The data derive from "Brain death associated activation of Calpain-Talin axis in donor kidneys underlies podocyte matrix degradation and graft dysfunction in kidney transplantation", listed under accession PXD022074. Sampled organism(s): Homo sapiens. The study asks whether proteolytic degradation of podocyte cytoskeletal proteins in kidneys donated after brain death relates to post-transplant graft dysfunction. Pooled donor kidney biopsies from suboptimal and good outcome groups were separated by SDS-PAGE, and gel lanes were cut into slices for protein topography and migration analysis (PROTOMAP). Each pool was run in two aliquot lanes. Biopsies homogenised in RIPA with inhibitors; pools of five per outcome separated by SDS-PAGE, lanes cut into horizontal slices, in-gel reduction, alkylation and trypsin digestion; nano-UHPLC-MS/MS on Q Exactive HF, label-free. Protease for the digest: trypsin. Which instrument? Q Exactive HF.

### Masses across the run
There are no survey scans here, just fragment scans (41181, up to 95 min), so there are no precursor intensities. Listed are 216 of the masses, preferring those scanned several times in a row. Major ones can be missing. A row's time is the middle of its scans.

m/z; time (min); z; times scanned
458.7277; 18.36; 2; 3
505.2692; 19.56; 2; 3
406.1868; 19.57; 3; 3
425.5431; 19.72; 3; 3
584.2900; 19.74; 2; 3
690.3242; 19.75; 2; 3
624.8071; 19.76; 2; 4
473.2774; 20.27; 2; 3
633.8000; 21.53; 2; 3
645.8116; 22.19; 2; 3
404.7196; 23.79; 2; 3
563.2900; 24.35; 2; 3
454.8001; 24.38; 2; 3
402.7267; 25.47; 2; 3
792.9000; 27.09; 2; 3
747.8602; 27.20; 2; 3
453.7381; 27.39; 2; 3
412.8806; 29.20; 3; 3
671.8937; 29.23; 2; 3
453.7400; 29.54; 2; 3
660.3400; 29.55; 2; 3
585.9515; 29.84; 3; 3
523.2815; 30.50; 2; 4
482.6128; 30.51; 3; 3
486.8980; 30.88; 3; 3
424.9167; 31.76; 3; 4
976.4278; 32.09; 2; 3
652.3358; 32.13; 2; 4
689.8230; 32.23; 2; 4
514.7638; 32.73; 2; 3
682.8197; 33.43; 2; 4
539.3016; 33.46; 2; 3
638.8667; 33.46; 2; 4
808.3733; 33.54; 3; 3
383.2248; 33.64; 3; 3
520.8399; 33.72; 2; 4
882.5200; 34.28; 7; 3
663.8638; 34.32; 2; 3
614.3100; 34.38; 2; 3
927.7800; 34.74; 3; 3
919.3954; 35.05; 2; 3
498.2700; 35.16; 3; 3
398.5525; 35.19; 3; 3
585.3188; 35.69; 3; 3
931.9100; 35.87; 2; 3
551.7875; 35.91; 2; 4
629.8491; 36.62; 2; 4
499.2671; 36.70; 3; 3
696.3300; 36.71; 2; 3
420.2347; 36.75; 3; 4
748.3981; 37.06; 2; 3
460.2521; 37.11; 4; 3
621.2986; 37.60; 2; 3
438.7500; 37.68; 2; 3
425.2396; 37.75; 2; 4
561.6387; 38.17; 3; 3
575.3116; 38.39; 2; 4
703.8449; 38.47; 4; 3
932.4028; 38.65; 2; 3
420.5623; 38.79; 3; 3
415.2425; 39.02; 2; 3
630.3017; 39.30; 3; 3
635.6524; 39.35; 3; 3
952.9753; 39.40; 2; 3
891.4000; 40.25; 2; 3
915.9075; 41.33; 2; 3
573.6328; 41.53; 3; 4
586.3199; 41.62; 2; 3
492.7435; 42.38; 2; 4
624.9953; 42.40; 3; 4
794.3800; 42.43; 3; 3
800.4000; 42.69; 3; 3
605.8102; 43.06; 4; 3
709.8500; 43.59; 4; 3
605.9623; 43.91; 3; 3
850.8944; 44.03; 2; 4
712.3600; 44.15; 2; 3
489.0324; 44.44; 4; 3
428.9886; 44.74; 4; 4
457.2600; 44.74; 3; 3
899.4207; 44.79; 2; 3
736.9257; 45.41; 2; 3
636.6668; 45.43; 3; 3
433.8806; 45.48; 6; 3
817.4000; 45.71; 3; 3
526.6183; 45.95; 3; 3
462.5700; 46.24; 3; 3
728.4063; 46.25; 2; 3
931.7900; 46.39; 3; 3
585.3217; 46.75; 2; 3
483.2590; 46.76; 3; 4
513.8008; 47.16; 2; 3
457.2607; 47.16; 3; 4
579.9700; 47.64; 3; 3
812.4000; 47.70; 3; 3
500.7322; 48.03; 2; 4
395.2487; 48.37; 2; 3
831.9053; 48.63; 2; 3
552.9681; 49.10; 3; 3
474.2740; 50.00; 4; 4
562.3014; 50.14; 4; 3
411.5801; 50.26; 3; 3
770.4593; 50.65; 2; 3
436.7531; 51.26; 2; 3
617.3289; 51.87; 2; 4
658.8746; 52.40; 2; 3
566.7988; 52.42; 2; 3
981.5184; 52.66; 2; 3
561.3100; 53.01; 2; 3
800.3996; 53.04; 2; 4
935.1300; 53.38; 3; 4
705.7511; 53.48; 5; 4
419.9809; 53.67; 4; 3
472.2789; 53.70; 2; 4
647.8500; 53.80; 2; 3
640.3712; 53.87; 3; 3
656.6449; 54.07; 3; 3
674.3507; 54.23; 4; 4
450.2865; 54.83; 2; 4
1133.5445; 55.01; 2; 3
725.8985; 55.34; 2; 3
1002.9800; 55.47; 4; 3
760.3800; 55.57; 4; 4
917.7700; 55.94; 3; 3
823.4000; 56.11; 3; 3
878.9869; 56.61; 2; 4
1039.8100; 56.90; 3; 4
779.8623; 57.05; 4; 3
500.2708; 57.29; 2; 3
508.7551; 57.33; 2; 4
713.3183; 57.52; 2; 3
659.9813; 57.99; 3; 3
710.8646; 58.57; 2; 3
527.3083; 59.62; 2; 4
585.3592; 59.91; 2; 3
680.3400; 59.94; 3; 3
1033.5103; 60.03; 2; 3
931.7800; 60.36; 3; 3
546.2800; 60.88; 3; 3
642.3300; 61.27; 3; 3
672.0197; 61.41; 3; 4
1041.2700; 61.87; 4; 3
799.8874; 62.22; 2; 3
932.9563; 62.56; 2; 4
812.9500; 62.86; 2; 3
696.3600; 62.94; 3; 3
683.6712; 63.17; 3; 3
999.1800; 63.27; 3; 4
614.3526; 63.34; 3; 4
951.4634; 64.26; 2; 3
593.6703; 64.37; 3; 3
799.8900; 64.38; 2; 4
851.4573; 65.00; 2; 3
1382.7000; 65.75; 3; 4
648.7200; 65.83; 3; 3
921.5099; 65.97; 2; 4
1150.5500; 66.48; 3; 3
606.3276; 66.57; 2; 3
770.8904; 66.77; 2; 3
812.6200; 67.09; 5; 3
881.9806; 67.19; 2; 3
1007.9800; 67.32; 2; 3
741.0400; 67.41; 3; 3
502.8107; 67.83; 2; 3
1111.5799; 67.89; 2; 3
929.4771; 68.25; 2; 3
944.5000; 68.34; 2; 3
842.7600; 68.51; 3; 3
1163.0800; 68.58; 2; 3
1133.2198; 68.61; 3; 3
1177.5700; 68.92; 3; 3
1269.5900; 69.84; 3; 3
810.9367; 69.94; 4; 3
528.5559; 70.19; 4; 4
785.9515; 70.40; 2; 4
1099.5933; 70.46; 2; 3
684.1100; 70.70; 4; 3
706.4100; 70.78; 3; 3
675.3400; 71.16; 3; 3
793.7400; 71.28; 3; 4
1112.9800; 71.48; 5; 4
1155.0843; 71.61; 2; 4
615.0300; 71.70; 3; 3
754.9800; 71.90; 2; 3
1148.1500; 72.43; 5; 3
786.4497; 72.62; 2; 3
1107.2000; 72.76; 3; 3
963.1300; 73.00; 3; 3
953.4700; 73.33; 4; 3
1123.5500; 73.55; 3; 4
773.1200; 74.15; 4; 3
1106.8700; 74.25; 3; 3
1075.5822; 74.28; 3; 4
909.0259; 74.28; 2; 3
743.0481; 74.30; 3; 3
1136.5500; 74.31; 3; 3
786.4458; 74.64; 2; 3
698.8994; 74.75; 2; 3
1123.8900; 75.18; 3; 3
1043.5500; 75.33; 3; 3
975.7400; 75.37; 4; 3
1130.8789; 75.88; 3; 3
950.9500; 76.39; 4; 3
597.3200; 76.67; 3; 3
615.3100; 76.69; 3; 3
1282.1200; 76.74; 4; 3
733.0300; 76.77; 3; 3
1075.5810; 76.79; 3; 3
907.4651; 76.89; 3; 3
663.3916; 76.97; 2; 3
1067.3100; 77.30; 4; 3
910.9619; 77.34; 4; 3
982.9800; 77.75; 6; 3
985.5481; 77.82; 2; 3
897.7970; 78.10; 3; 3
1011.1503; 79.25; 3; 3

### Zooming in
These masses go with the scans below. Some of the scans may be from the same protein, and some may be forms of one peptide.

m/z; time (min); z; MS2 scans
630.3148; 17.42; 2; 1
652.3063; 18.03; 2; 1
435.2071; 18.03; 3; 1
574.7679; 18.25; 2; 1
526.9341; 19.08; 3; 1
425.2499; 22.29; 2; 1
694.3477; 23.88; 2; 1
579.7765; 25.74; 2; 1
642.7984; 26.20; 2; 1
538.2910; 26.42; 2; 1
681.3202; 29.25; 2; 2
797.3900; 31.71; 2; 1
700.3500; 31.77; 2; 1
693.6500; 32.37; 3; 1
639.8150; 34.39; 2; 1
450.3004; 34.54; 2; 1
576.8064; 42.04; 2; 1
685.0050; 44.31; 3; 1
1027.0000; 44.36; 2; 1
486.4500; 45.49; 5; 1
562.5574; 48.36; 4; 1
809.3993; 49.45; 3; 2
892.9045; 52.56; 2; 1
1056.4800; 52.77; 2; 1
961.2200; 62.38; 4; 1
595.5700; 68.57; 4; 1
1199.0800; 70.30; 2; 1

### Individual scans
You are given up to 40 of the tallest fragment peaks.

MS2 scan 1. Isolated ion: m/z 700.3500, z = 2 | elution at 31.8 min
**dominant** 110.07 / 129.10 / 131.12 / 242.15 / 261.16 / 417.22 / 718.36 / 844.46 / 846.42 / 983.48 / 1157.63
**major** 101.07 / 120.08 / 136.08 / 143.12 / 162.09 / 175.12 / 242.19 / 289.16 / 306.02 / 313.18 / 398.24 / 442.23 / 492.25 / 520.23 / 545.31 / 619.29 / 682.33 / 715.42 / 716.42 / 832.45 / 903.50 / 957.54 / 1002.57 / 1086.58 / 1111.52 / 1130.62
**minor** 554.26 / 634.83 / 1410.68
Peak identities: 101.07 -> imm(Q); 110.07 -> imm(H); 136.08 -> imm(Y); 175.12 -> y1; 261.16 -> a2; 289.16 -> b2; 398.24 -> int(QVVA); 417.22 -> b3; 492.25 -> y8++; 520.23 -> y4; 619.29 -> y5; 682.33 -> b5; 718.36 -> y6; 846.42 -> y7; 983.48 -> y8; 1111.52 -> y9
Likeliest peptide: (+26)-VYQHQVVANC(cam)R, 0.85
From: Serine hydroxymethyltransferase, cytosolic (SHMT1, P34896)

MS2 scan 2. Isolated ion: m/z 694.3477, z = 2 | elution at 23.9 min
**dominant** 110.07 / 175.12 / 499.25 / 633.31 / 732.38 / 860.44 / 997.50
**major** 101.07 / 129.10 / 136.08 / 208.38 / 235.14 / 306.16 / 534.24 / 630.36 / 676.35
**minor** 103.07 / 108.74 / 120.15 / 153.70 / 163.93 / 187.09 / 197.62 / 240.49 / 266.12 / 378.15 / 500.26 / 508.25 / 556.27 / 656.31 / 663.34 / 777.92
Peak identities: 101.07 -> imm(Q); 110.07 -> imm(H); 136.08 -> imm(Y); 175.12 -> y1; 235.14 -> a2; 266.12 -> int(QH); 499.25 -> y8++; 534.24 -> y4; 633.31 -> y5; 732.38 -> y6; 860.44 -> y7; 997.50 -> y8
Likeliest peptide: VYQHQVVANC(pam)R, 0.70
From: Serine hydroxymethyltransferase, cytosolic (SHMT1, P34896), if the peptide is right

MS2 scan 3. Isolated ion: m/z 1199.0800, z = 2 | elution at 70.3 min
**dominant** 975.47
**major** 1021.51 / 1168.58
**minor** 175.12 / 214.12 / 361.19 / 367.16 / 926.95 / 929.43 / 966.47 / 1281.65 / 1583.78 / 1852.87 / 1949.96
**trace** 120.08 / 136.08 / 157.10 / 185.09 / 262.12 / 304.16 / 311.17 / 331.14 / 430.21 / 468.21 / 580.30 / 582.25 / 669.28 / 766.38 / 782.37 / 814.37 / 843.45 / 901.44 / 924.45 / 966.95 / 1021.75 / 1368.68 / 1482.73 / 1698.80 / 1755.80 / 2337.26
Peak identities: 120.08 -> imm(F); 136.08 -> imm(Y); 157.10 -> int(SP-CO); 175.12 -> y1; 185.09 -> int(SP); 214.12 -> b2; 262.12 -> int(NF); 304.16 -> y2; 361.19 -> b3; 367.16 -> int(PPGD); 430.21 -> b4-H2O; 468.21 -> int(PPGDT); 580.30 -> y4; 582.25 -> int(PPGDTN); 766.38 -> y5; 814.37 -> b8; 924.45 -> y7; 926.95 -> y16++; 966.47 -> y17-H2O++; 966.95 -> y17-NH3++; 975.47 -> y17++; 1021.51 -> y8; 1168.58 -> y9; 1281.65 -> y10; 1368.68 -> y11; 1482.73 -> y12; 1583.78 -> y13; 1698.80 -> y14; 1755.80 -> y15; 1852.87 -> y16; 1949.96 -> y17
Likeliest peptide: VNFSPPGDTNSLFPGTWYLER, 0.99
From: Hydroxymethylglutaryl-CoA synthase, mitochondrial (HMGCS2, P54868)

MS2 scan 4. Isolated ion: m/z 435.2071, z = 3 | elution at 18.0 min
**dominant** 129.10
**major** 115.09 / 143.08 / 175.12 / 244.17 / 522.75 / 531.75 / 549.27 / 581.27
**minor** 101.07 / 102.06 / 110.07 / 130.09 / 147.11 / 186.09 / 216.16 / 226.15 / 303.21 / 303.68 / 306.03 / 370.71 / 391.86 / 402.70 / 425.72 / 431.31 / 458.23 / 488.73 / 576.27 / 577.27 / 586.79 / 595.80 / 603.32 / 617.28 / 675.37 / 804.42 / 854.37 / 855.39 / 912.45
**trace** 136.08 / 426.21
Peak identities: 101.07 -> imm(Q); 102.06 -> imm(E); 115.09 -> a2; 129.10 -> y1-H2O; 130.09 -> y1-NH3; 143.08 -> b2; 147.11 -> y1; 226.15 -> y2-H2O; 244.17 -> y2; 370.71 -> y6-CH4SO++; 402.70 -> y6++; 488.73 -> y8++; 549.27 -> y10-CH4SO++; 581.27 -> y10++; 912.45 -> y8-CH4SO
Likeliest peptide: AAGQGDM(ox)RQEPK, 0.90
From: High mobility group nucleosome-binding domain-containing protein 5 (HMGN5, P82970)

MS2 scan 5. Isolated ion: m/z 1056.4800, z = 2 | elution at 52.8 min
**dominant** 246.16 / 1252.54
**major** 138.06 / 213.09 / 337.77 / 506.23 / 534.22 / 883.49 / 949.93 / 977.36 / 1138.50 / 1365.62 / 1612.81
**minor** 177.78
Peak identities: 213.09 -> int(PD); 246.16 -> y2; 506.23 -> int(INYD); 534.22 -> int(PDTGY); 949.93 -> y16++; 1138.50 -> y9; 1252.54 -> b11; 1365.62 -> y11
Likeliest peptide: VNPDTGYINYDQLEEN(deam)AR, 0.90
From: Serine hydroxymethyltransferase, cytosolic (SHMT1, P34896)

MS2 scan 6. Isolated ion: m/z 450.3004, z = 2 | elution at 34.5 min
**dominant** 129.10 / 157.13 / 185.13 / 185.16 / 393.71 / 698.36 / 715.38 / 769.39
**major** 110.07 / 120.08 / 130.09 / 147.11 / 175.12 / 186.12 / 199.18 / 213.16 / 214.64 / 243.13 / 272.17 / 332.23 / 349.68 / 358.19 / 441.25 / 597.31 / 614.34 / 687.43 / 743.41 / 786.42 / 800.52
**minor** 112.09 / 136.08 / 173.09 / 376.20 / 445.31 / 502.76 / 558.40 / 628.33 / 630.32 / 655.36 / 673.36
Peak identities: 129.10 -> y1-H2O; 130.09 -> y1-NH3; 147.11 -> y1; 185.16 -> a2; 213.16 -> b2; 332.23 -> y3; 445.31 -> y4; 558.40 -> y5; 687.43 -> y6; 800.52 -> y7
Likeliest peptide: VLEILGKK, 0.99
From: Nicotinamide phosphoribosyltransferase (NAMPT, P43490)

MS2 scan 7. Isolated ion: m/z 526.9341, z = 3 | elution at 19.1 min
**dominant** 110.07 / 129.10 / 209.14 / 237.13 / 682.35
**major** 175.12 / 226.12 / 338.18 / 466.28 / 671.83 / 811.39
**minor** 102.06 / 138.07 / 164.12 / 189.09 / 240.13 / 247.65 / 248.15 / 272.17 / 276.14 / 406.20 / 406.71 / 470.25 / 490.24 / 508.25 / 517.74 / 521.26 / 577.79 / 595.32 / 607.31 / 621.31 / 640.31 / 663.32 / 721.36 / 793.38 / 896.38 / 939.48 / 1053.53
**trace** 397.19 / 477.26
Peak identities: 102.06 -> imm(E); 110.07 -> imm(H); 175.12 -> y1; 189.09 -> int(TS); 209.14 -> a2; 237.13 -> b2; 338.18 -> b3; 397.19 -> y6-H2O++; 406.20 -> y6++; 466.28 -> y3; 470.25 -> y7++; 508.25 -> b5-H2O; 521.26 -> precursor-NH3+++; 577.79 -> y9++; 595.32 -> y4; 621.31 -> b11++; 640.31 -> b6; 663.32 -> y11-NH3++; 671.83 -> y11++; 682.35 -> y5; 721.36 -> y12++; 793.38 -> y6-H2O; 811.39 -> y6; 939.48 -> y7; 1053.53 -> y8
Likeliest peptide: HVTSTNKESEKYR, 0.99
From: Tubulointerstitial nephritis antigen (TINAG, Q9UJW2)

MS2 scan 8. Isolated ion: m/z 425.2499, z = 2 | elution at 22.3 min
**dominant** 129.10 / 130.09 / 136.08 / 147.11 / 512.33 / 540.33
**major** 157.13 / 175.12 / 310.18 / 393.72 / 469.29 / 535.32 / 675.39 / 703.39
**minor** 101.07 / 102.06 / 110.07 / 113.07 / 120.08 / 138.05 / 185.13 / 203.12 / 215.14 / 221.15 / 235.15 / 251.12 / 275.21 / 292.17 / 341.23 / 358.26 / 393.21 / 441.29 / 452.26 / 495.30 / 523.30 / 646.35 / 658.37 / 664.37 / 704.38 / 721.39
Peak identities: 101.07 -> imm(Q); 129.10 -> y1-H2O; 130.09 -> y1-NH3; 136.08 -> imm(Y); 147.11 -> y1; 157.13 -> int(AL-CO); 185.13 -> int(AL); 235.15 -> b4++; 292.17 -> y2-H2O; 310.18 -> y2; 341.23 -> b3; 441.29 -> a4; 452.26 -> b4-NH3; 469.29 -> b4; 512.33 -> a5; 523.30 -> b5-NH3; 540.33 -> b5; 675.39 -> a6; 703.39 -> b6
Likeliest peptide: RALQAYK, 0.95
From: Serine hydroxymethyltransferase, cytosolic (SHMT1, P34896)

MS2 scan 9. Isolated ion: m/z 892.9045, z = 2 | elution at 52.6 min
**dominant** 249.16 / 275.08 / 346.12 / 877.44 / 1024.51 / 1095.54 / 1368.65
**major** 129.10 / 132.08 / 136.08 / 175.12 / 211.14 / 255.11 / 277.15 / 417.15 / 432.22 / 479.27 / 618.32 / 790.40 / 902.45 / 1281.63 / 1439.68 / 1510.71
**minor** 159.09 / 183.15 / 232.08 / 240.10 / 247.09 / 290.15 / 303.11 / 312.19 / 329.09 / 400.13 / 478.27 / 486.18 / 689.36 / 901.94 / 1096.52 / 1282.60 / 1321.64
Peak identities: 159.09 -> imm(W); 175.12 -> y1; 232.08 -> int(C(cam)A); 247.09 -> a2; 275.08 -> b2; 290.15 -> y2; 303.11 -> int(C(cam)AA); 329.09 -> b3-NH3; 346.12 -> b3; 400.13 -> b4-NH3; 417.15 -> b4; 432.22 -> y4; 486.18 -> b5-H2O; 618.32 -> y6; 689.36 -> y7; 790.40 -> y8; 877.44 -> y9; 1024.51 -> y10; 1095.54 -> y11; 1281.63 -> y12; 1368.65 -> y13; 1439.68 -> y14; 1510.71 -> y15
Likeliest peptide: NC(cam)AASWAFSTASVAADR, 0.99
From: Tubulointerstitial nephritis antigen (TINAG, Q9UJW2)

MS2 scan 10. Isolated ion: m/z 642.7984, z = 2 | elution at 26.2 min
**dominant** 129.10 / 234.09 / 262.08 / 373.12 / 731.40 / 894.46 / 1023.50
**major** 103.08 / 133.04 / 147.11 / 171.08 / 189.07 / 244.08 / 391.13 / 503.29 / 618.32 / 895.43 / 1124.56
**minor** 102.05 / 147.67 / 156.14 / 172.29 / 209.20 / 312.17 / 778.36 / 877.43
Peak identities: 102.05 -> imm(E); 129.10 -> y1-H2O; 133.04 -> a1; 147.11 -> y1; 234.09 -> a2; 244.08 -> b2-H2O; 262.08 -> b2; 373.12 -> b3-H2O; 391.13 -> b3; 503.29 -> y4; 618.32 -> y5; 731.40 -> y6; 877.43 -> y7-NH3; 894.46 -> y7; 1023.50 -> y8; 1124.56 -> y9
Likeliest peptide: C(cam)TEYLDRAEK, 0.99
From: Vacuolar protein sorting-associated protein 4B (VPS4B, O75351)

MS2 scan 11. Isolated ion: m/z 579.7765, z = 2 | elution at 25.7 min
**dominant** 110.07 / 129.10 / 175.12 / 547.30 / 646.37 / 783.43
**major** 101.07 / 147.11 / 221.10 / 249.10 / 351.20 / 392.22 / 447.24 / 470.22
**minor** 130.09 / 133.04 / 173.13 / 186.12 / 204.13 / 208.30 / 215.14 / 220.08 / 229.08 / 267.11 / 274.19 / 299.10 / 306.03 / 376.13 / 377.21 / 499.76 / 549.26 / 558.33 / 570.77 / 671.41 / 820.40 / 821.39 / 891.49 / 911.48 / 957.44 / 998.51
Peak identities: 101.07 -> imm(Q); 110.07 -> imm(H); 133.04 -> a1; 175.12 -> y1; 220.08 -> a2; 274.19 -> y2; 376.13 -> b3; 392.22 -> y6++; 499.76 -> y8++; 547.30 -> y4; 570.77 -> precursor-H2O++; 646.37 -> y5; 783.43 -> y6; 911.48 -> y7; 998.51 -> y8
Likeliest peptide: C(cam)SQHVC(cam)LVR, 0.99
From: Tubulointerstitial nephritis antigen (TINAG, Q9UJW2)

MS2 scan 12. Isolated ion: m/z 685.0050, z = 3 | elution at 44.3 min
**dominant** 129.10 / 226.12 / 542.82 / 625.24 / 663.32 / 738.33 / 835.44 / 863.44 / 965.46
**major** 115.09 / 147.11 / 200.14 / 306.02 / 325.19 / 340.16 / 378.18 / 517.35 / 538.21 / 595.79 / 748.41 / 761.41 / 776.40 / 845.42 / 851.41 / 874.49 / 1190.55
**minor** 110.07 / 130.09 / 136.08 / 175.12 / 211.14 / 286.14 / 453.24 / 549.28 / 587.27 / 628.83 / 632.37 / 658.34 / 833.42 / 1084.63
Peak identities: 129.10 -> y1-H2O; 130.09 -> y1-NH3; 136.08 -> imm(Y); 147.11 -> y1; 200.14 -> y2-H2O; 226.12 -> int(PQ); 340.16 -> int(PQN); 378.18 -> y3; 453.24 -> int(PQNL); 538.21 -> y4; 587.27 -> y10-NH3++; 595.79 -> y10++; 625.24 -> y5; 658.34 -> b12++; 663.32 -> b6; 738.33 -> y6; 748.41 -> a7; 776.40 -> b7; 835.44 -> a8; 845.42 -> b8-H2O; 851.41 -> y7; 863.44 -> b8; 965.46 -> y8; 1190.55 -> y10
Likeliest peptide: GRYTANLSPQNLISC(cam)C(cam)AK, 0.99
From: Tubulointerstitial nephritis antigen (TINAG, Q9UJW2)

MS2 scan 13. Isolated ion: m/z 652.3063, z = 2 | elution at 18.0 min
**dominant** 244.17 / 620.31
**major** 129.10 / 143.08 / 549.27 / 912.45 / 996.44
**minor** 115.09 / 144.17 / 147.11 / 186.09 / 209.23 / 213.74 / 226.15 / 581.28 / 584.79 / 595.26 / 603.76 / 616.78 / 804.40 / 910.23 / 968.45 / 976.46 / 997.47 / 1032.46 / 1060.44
Same neutral mass as scan 4, in a different charge state and at about the same time. The peaks in common include scan 4's b2, y1, y2 and y10++.
Peak identities: 115.09 -> a2; 129.10 -> y1-H2O; 143.08 -> b2; 147.11 -> y1; 226.15 -> y2-H2O; 244.17 -> y2; 549.27 -> y10-CH4SO++; 581.28 -> y10++; 584.79 -> y11-CH4SO++; 616.78 -> y11++; 620.31 -> precursor-CH4SO++; 804.40 -> y6; 912.45 -> y8-CH4SO; 976.46 -> y8; 996.44 -> b10-CH4SO; 1032.46 -> a10; 1060.44 -> b10
Likeliest peptide: AAGQGDM(ox)RQEPK, 0.99
From: High mobility group nucleosome-binding domain-containing protein 5 (HMGN5, P82970)

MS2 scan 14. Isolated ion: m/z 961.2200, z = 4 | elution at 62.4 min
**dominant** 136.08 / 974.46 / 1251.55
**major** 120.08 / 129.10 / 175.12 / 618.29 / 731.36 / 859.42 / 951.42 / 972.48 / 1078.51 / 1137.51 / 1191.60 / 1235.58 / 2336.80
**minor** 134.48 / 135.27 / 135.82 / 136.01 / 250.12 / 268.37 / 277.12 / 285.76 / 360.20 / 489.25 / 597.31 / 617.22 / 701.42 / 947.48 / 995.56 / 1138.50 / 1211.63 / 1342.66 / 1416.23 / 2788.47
Peak identities: 120.08 -> imm(F); 136.08 -> imm(Y); 175.12 -> y1; 277.12 -> int(FE); 360.20 -> y3; 489.25 -> y4; 597.31 -> b11-H2O++; 618.29 -> y5; 701.42 -> b7; 731.36 -> y6; 859.42 -> y7; 972.48 -> b17++; 974.46 -> y8; 995.56 -> b9; 1137.51 -> y9; 1211.63 -> b11; 1251.55 -> y10; 1342.66 -> b12
Likeliest peptide: KISATSIFFESMPYKVNPDTGYINYDQLEENAR picked at isotope +1, 0.80; else KISATSIFFESMPYKVN(deam)PDTGYINYDQLEENAR, 0.10
The 1 Da shift has two readings: isotope or deamidation.
From: Serine hydroxymethyltransferase, cytosolic (SHMT1, P34896)

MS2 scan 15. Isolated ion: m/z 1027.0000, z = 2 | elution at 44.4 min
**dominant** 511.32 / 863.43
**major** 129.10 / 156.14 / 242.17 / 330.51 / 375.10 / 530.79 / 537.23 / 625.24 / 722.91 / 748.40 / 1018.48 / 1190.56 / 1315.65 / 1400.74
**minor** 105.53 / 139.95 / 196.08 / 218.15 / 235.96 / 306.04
The same neutral mass as scan 12, in a different charge state and at about the same time. Recurring here: that scan's b8, y5 and y10.
Peak identities: 129.10 -> y1-H2O; 218.15 -> y2; 625.24 -> y5; 863.43 -> b8; 1018.48 -> precursor-NH3++; 1190.56 -> y10; 1315.65 -> b12
Likeliest peptide: GRYTANLSPQNLISC(cam)C(cam)AK, 0.60
From: Tubulointerstitial nephritis antigen (TINAG, Q9UJW2), if the peptide is right

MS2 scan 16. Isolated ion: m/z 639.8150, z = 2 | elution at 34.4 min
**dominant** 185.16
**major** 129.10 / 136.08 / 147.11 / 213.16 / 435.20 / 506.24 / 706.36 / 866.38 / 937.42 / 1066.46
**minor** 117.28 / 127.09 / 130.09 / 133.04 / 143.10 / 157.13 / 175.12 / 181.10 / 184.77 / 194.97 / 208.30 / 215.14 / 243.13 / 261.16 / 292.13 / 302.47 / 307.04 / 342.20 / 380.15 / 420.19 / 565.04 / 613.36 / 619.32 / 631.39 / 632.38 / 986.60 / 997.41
Peak identities: 129.10 -> y1-H2O; 130.09 -> y1-NH3; 133.04 -> imm(C(cam)); 147.11 -> y1; 185.16 -> a2; 213.16 -> b2; 215.14 -> int(LE-CO); 243.13 -> int(LE); 261.16 -> y2; 342.20 -> b3; 435.20 -> y3; 506.24 -> y4; 619.32 -> y5; 706.36 -> y6; 866.38 -> y7; 937.42 -> y8; 1066.46 -> y9
Likeliest peptide: VLEAC(cam)SIAC(pam)NK, 0.90
From: Serine hydroxymethyltransferase, cytosolic (SHMT1, P34896)

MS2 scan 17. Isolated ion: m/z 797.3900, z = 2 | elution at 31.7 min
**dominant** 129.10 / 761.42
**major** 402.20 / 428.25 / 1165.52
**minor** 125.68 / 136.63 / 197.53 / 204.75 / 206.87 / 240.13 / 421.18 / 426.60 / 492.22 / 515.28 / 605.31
Peak identities: 129.10 -> y1-H2O; 421.18 -> y3; 428.25 -> b4; 492.22 -> y4; 605.31 -> y5; 1165.52 -> y10
Likeliest peptide: AEKVLEAC(cam)SIAC(cam)NK picked at isotope +1, 0.90
From: Serine hydroxymethyltransferase, cytosolic (SHMT1, P34896)

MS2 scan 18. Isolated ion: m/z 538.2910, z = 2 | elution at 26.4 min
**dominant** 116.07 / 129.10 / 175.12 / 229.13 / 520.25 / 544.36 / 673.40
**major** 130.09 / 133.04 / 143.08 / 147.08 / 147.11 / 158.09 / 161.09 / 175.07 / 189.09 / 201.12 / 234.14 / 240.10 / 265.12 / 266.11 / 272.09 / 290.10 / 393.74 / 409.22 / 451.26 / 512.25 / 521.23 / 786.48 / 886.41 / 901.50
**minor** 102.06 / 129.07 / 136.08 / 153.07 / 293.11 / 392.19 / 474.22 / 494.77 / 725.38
Peak identities: 102.06 -> imm(E); 129.10 -> y1-H2O; 130.09 -> y1-NH3; 147.08 -> a2; 147.11 -> y1; 175.07 -> b2; 272.09 -> b3-H2O; 290.10 -> b3; 393.74 -> y6++; 451.26 -> y7++; 494.77 -> y8++; 544.36 -> y4; 673.40 -> y5; 786.48 -> y6; 901.50 -> y7
Likeliest peptide: SSDLEQLRK, 0.99
From: Proton-coupled zinc antiporter SLC30A9, mitochondrial (SLC30A9, Q6PML9)

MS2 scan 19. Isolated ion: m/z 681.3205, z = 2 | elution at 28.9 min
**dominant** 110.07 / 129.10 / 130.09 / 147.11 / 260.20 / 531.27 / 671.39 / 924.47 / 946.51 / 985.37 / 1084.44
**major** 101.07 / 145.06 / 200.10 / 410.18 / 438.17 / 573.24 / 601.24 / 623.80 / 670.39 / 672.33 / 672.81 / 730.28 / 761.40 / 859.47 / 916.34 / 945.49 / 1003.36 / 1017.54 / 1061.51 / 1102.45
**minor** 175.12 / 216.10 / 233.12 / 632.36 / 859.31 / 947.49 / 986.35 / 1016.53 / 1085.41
Peak identities: 101.07 -> imm(Q); 110.07 -> imm(H); 129.10 -> y1-H2O; 130.09 -> y1-NH3; 145.06 -> a2; 147.11 -> y1; 260.20 -> y2; 410.18 -> a4; 438.17 -> b4; 531.27 -> y9++; 573.24 -> a5; 601.24 -> b5; 623.80 -> y11++; 632.36 -> y6; 672.81 -> precursor-NH3++; 730.28 -> b6; 761.40 -> y7; 916.34 -> b8; 924.47 -> y8; 985.37 -> b9-H2O; 986.35 -> b9-NH3; 1003.36 -> b9; 1084.44 -> b10-H2O; 1085.41 -> b10-NH3; 1102.45 -> b10
Likeliest peptide: DGQHYEEGSVIK, 0.99
From: Tubulointerstitial nephritis antigen (TINAG, Q9UJW2)

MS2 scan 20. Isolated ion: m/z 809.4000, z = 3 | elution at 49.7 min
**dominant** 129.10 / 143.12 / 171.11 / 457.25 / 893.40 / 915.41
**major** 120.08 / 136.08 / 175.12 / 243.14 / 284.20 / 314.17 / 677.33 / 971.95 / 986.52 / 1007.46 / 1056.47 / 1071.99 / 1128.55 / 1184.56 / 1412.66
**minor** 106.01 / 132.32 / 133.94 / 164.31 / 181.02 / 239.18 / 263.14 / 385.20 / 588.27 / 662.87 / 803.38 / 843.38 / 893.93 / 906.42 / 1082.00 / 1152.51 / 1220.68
Peak identities: 136.08 -> imm(Y); 143.12 -> a2; 171.11 -> b2; 175.12 -> y1; 284.20 -> b3; 314.17 -> int(LEA); 457.25 -> y4; 677.33 -> y6; 803.38 -> precursor-H2O+++; 843.38 -> y14++; 893.40 -> y8; 915.41 -> y16++; 971.95 -> y17++; 1007.46 -> y18++; 1056.47 -> y9; 1071.99 -> y19++; 1128.55 -> b11; 1184.56 -> y10; 1412.66 -> y12
Likeliest peptide: AVLEALGSC(cam)LNNKYSEGYPGQR, 0.99
From: Serine hydroxymethyltransferase, cytosolic (SHMT1, P34896)

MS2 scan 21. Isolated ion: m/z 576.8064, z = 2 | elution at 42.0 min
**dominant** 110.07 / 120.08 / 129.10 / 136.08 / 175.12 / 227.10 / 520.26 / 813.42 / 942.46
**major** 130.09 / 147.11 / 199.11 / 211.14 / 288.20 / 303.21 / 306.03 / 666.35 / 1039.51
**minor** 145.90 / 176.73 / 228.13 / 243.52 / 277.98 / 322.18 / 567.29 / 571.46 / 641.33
Peak identities: 120.08 -> imm(F); 175.12 -> y1; 199.11 -> int(PE-CO); 211.14 -> b2; 227.10 -> int(PE); 303.21 -> y2; 520.26 -> y8++; 666.35 -> y5; 813.42 -> y6; 942.46 -> y7; 1039.51 -> y8
Likeliest peptide: LPEFSFEKR, 0.99
From: Endoplasmic reticulum junction formation protein lunapark (LNPK, Q9C0E8)

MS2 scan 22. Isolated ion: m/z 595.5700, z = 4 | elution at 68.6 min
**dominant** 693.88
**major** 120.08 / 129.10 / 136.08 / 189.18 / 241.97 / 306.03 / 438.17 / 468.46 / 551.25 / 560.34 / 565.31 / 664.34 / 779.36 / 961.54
Peak identities: 129.10 -> y1-H2O; 438.17 -> b4; 551.25 -> b5; 664.34 -> b6; 693.88 -> y12++; 779.36 -> b7
Likeliest peptide: HGENIIDTLGAEVDRLEKELK, 0.90
From: Proton-coupled zinc antiporter SLC30A9, mitochondrial (SLC30A9, Q6PML9)

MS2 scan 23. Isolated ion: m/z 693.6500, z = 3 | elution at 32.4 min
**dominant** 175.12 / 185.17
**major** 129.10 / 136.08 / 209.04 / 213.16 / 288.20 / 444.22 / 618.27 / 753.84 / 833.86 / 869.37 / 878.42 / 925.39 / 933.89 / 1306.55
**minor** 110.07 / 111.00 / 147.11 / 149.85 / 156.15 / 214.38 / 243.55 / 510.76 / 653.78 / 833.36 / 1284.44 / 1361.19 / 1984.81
Peak identities: 175.12 -> y1; 185.17 -> a2; 213.16 -> b2; 444.22 -> y4; 618.27 -> y5; 653.78 -> y11++; 753.84 -> y13++; 833.36 -> y7; 833.86 -> y14++; 869.37 -> y15++; 925.39 -> y16-NH3++; 933.89 -> y16++; 1306.55 -> y11
Likeliest peptide: VLEAC(cam)SIAC(cam)NKNTC(pam)PGDR, 0.75
From: Serine hydroxymethyltransferase, cytosolic (SHMT1, P34896), if the peptide is right

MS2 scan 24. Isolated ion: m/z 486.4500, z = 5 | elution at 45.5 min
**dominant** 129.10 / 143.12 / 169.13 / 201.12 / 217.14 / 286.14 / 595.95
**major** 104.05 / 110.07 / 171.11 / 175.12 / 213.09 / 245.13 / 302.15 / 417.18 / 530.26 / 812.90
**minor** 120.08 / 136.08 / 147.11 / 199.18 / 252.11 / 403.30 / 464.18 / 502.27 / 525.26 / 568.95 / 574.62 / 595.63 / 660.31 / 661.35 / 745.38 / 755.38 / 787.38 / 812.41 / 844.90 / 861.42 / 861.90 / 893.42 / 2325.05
Peak identities: 104.05 -> imm(M); 110.07 -> imm(H); 120.08 -> imm(F); 129.10 -> y1-H2O; 147.11 -> y1; 217.14 -> a2; 245.13 -> b2; 252.11 -> int(GGH); 286.14 -> int(GLD); 302.15 -> b3; 403.30 -> y3; 417.18 -> int(MGLD); 530.26 -> b5; 595.63 -> y16+++; 661.35 -> y11++
Likeliest peptide: IMGLDLPDGGHLTHGFM(ox)TDKKK picked at isotope +1, 0.90
From: Serine hydroxymethyltransferase, cytosolic (SHMT1, P34896)

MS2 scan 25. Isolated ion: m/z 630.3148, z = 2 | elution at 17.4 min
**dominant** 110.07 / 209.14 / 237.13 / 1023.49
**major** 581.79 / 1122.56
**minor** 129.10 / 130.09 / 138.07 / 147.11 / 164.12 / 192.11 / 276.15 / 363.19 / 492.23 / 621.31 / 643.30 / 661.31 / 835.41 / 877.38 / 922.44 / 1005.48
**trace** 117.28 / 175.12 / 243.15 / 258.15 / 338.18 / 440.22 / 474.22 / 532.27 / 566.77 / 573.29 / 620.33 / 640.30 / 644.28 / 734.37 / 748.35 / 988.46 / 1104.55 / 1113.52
Against scan 7, this peptide measures about 319.17 Da lighter. The peaks in common include that scan's b2, b3 and b6. Moved by the same mass: scan 7's y3 to 147.11 (y1 here), y5 to 363.19 (y3 here), y6 to 492.23 (y4 here), y7 to 620.33 (y5 here), y8 to 734.37 (y6 here).
Peak identities: 110.07 -> imm(H); 129.10 -> y1-H2O; 130.09 -> y1-NH3; 147.11 -> y1; 209.14 -> a2; 237.13 -> b2; 243.15 -> int(NK); 258.15 -> y2-H2O; 338.18 -> b3; 363.19 -> y3; 440.22 -> b8-H2O++; 474.22 -> y4-H2O; 492.23 -> y4; 620.33 -> y5; 621.31 -> precursor-H2O++; 640.30 -> b6; 734.37 -> y6; 835.41 -> y7; 922.44 -> y8; 1005.48 -> y9-H2O; 1023.49 -> y9; 1104.55 -> y10-H2O; 1113.52 -> b10; 1122.56 -> y10
Likeliest peptide: HVTSTNKESEK, 0.99
From: Tubulointerstitial nephritis antigen (TINAG, Q9UJW2)

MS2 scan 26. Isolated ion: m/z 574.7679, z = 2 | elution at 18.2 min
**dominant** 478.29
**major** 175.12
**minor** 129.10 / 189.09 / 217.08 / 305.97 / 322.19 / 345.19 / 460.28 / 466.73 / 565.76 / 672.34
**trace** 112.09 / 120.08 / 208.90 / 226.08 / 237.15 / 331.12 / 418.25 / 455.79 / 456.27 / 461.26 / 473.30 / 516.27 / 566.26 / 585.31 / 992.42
Peak identities: 112.09 -> imm(R-NH3); 175.12 -> y1; 189.09 -> a2; 217.08 -> b2; 331.12 -> b3; 345.19 -> y6++; 456.27 -> y4-NH3; 466.73 -> y8++; 473.30 -> y4; 565.76 -> precursor-H2O++; 566.26 -> precursor-NH3++; 585.31 -> y5-NH3; 672.34 -> y6-NH3
Likeliest peptide: SENESEAARR, 0.99
From: Vacuolar protein sorting-associated protein 4B (VPS4B, O75351)

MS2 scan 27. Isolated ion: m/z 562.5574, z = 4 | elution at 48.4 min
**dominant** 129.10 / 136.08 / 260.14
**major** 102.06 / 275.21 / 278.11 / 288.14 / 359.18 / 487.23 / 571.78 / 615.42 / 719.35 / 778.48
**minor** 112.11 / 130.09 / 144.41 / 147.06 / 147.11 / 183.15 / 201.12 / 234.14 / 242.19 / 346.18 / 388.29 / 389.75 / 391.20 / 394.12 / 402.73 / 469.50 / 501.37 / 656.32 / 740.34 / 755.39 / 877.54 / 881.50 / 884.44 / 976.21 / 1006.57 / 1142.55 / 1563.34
Peak identities: 102.06 -> imm(E); 129.10 -> y1-H2O; 130.09 -> y1-NH3; 136.08 -> imm(Y); 147.06 -> a1; 147.11 -> y1; 260.14 -> a2; 275.21 -> y2; 278.11 -> int(YN); 288.14 -> b2; 359.18 -> b3; 388.29 -> y3; 389.75 -> y6++; 391.20 -> int(YNI); 487.23 -> b4; 501.37 -> y4; 571.78 -> b10++; 615.42 -> y5; 656.32 -> int(PLKDSD); 778.48 -> y6; 877.54 -> y7; 1142.55 -> b10
Likeliest peptide: (carb)-MLAQPLKDSDVEVYNIIKK, 0.85
From: Serine hydroxymethyltransferase, cytosolic (SHMT1, P34896)

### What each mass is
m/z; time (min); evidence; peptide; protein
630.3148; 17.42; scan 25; HVTSTNKESEK; TINAG
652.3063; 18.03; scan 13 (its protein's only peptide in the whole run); AAGQGDM(ox)RQEPK; HMGN5 (rests on one peptide)
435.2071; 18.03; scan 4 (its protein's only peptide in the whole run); AAGQGDM(ox)RQEPK; HMGN5 (rests on one peptide)
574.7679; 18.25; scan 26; SENESEAARR; VPS4B
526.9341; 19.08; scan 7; HVTSTNKESEKYR; TINAG
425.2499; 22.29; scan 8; RALQAYK; SHMT1
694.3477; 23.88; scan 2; VYQHQVVANC(pam)R (uncertain); SHMT1, if the peptide is right
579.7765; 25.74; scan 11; C(cam)SQHVC(cam)LVR; TINAG
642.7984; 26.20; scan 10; C(cam)TEYLDRAEK; VPS4B
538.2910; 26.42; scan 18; SSDLEQLRK; SLC30A9
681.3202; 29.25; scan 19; DGQHYEEGSVIK; TINAG
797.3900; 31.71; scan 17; AEKVLEAC(cam)SIAC(cam)NK picked at isotope +1; SHMT1
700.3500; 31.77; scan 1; (+26)-VYQHQVVANC(cam)R; SHMT1
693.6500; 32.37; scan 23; VLEAC(cam)SIAC(cam)NKNTC(pam)PGDR (uncertain); SHMT1, if the peptide is right
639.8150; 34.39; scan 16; VLEAC(cam)SIAC(pam)NK; SHMT1
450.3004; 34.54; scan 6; VLEILGKK; NAMPT
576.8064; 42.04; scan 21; LPEFSFEKR; LNPK
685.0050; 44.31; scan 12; GRYTANLSPQNLISC(cam)C(cam)AK; TINAG
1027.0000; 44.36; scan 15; GRYTANLSPQNLISC(cam)C(cam)AK (uncertain); TINAG, if the peptide is right
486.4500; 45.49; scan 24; IMGLDLPDGGHLTHGFM(ox)TDKKK picked at isotope +1; SHMT1
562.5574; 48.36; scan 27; (carb)-MLAQPLKDSDVEVYNIIKK; SHMT1
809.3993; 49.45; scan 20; AVLEALGSC(cam)LNNKYSEGYPGQR; SHMT1
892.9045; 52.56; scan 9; NC(cam)AASWAFSTASVAADR; TINAG
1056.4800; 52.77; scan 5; VNPDTGYINYDQLEEN(deam)AR; SHMT1
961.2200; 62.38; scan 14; KISATSIFFESMPYKVNPDTGYINYDQLEENAR picked at isotope +1 (uncertain); SHMT1
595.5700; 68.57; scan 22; HGENIIDTLGAEVDRLEKELK; SLC30A9
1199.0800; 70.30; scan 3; VNFSPPGDTNSLFPGTWYLER; HMGCS2

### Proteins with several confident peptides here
- Scans 1, 5, 8, 14, 16, 17, 20, 24 and 27: 9 peptides of Serine hydroxymethyltransferase, cytosolic (SHMT1, P34896). These scans cover residues 21-39, 60-81, 99-105, 138-191, 326-336 and 373-386 of its 483 residues. Scans 2 and 23 may belong here too.
- Scans 7, 9, 11, 12, 19 and 25: 6 peptides of Tubulointerstitial nephritis antigen (TINAG, Q9UJW2). These scans cover residues 123-134, 149-157, 239-255, 262-279 and 394-406 of its 476 residues. Scan 15 may belong here too.
- Scans 10 and 26: 2 peptides of Vacuolar protein sorting-associated protein 4B (VPS4B, O75351). These scans cover residues 62-71 and 244-253 of its 444 residues.
- Scans 18 and 22: 2 peptides of Proton-coupled zinc antiporter SLC30A9, mitochondrial (SLC30A9, Q6PML9). These scans cover residues 144-152 and 534-554 of its 568 residues.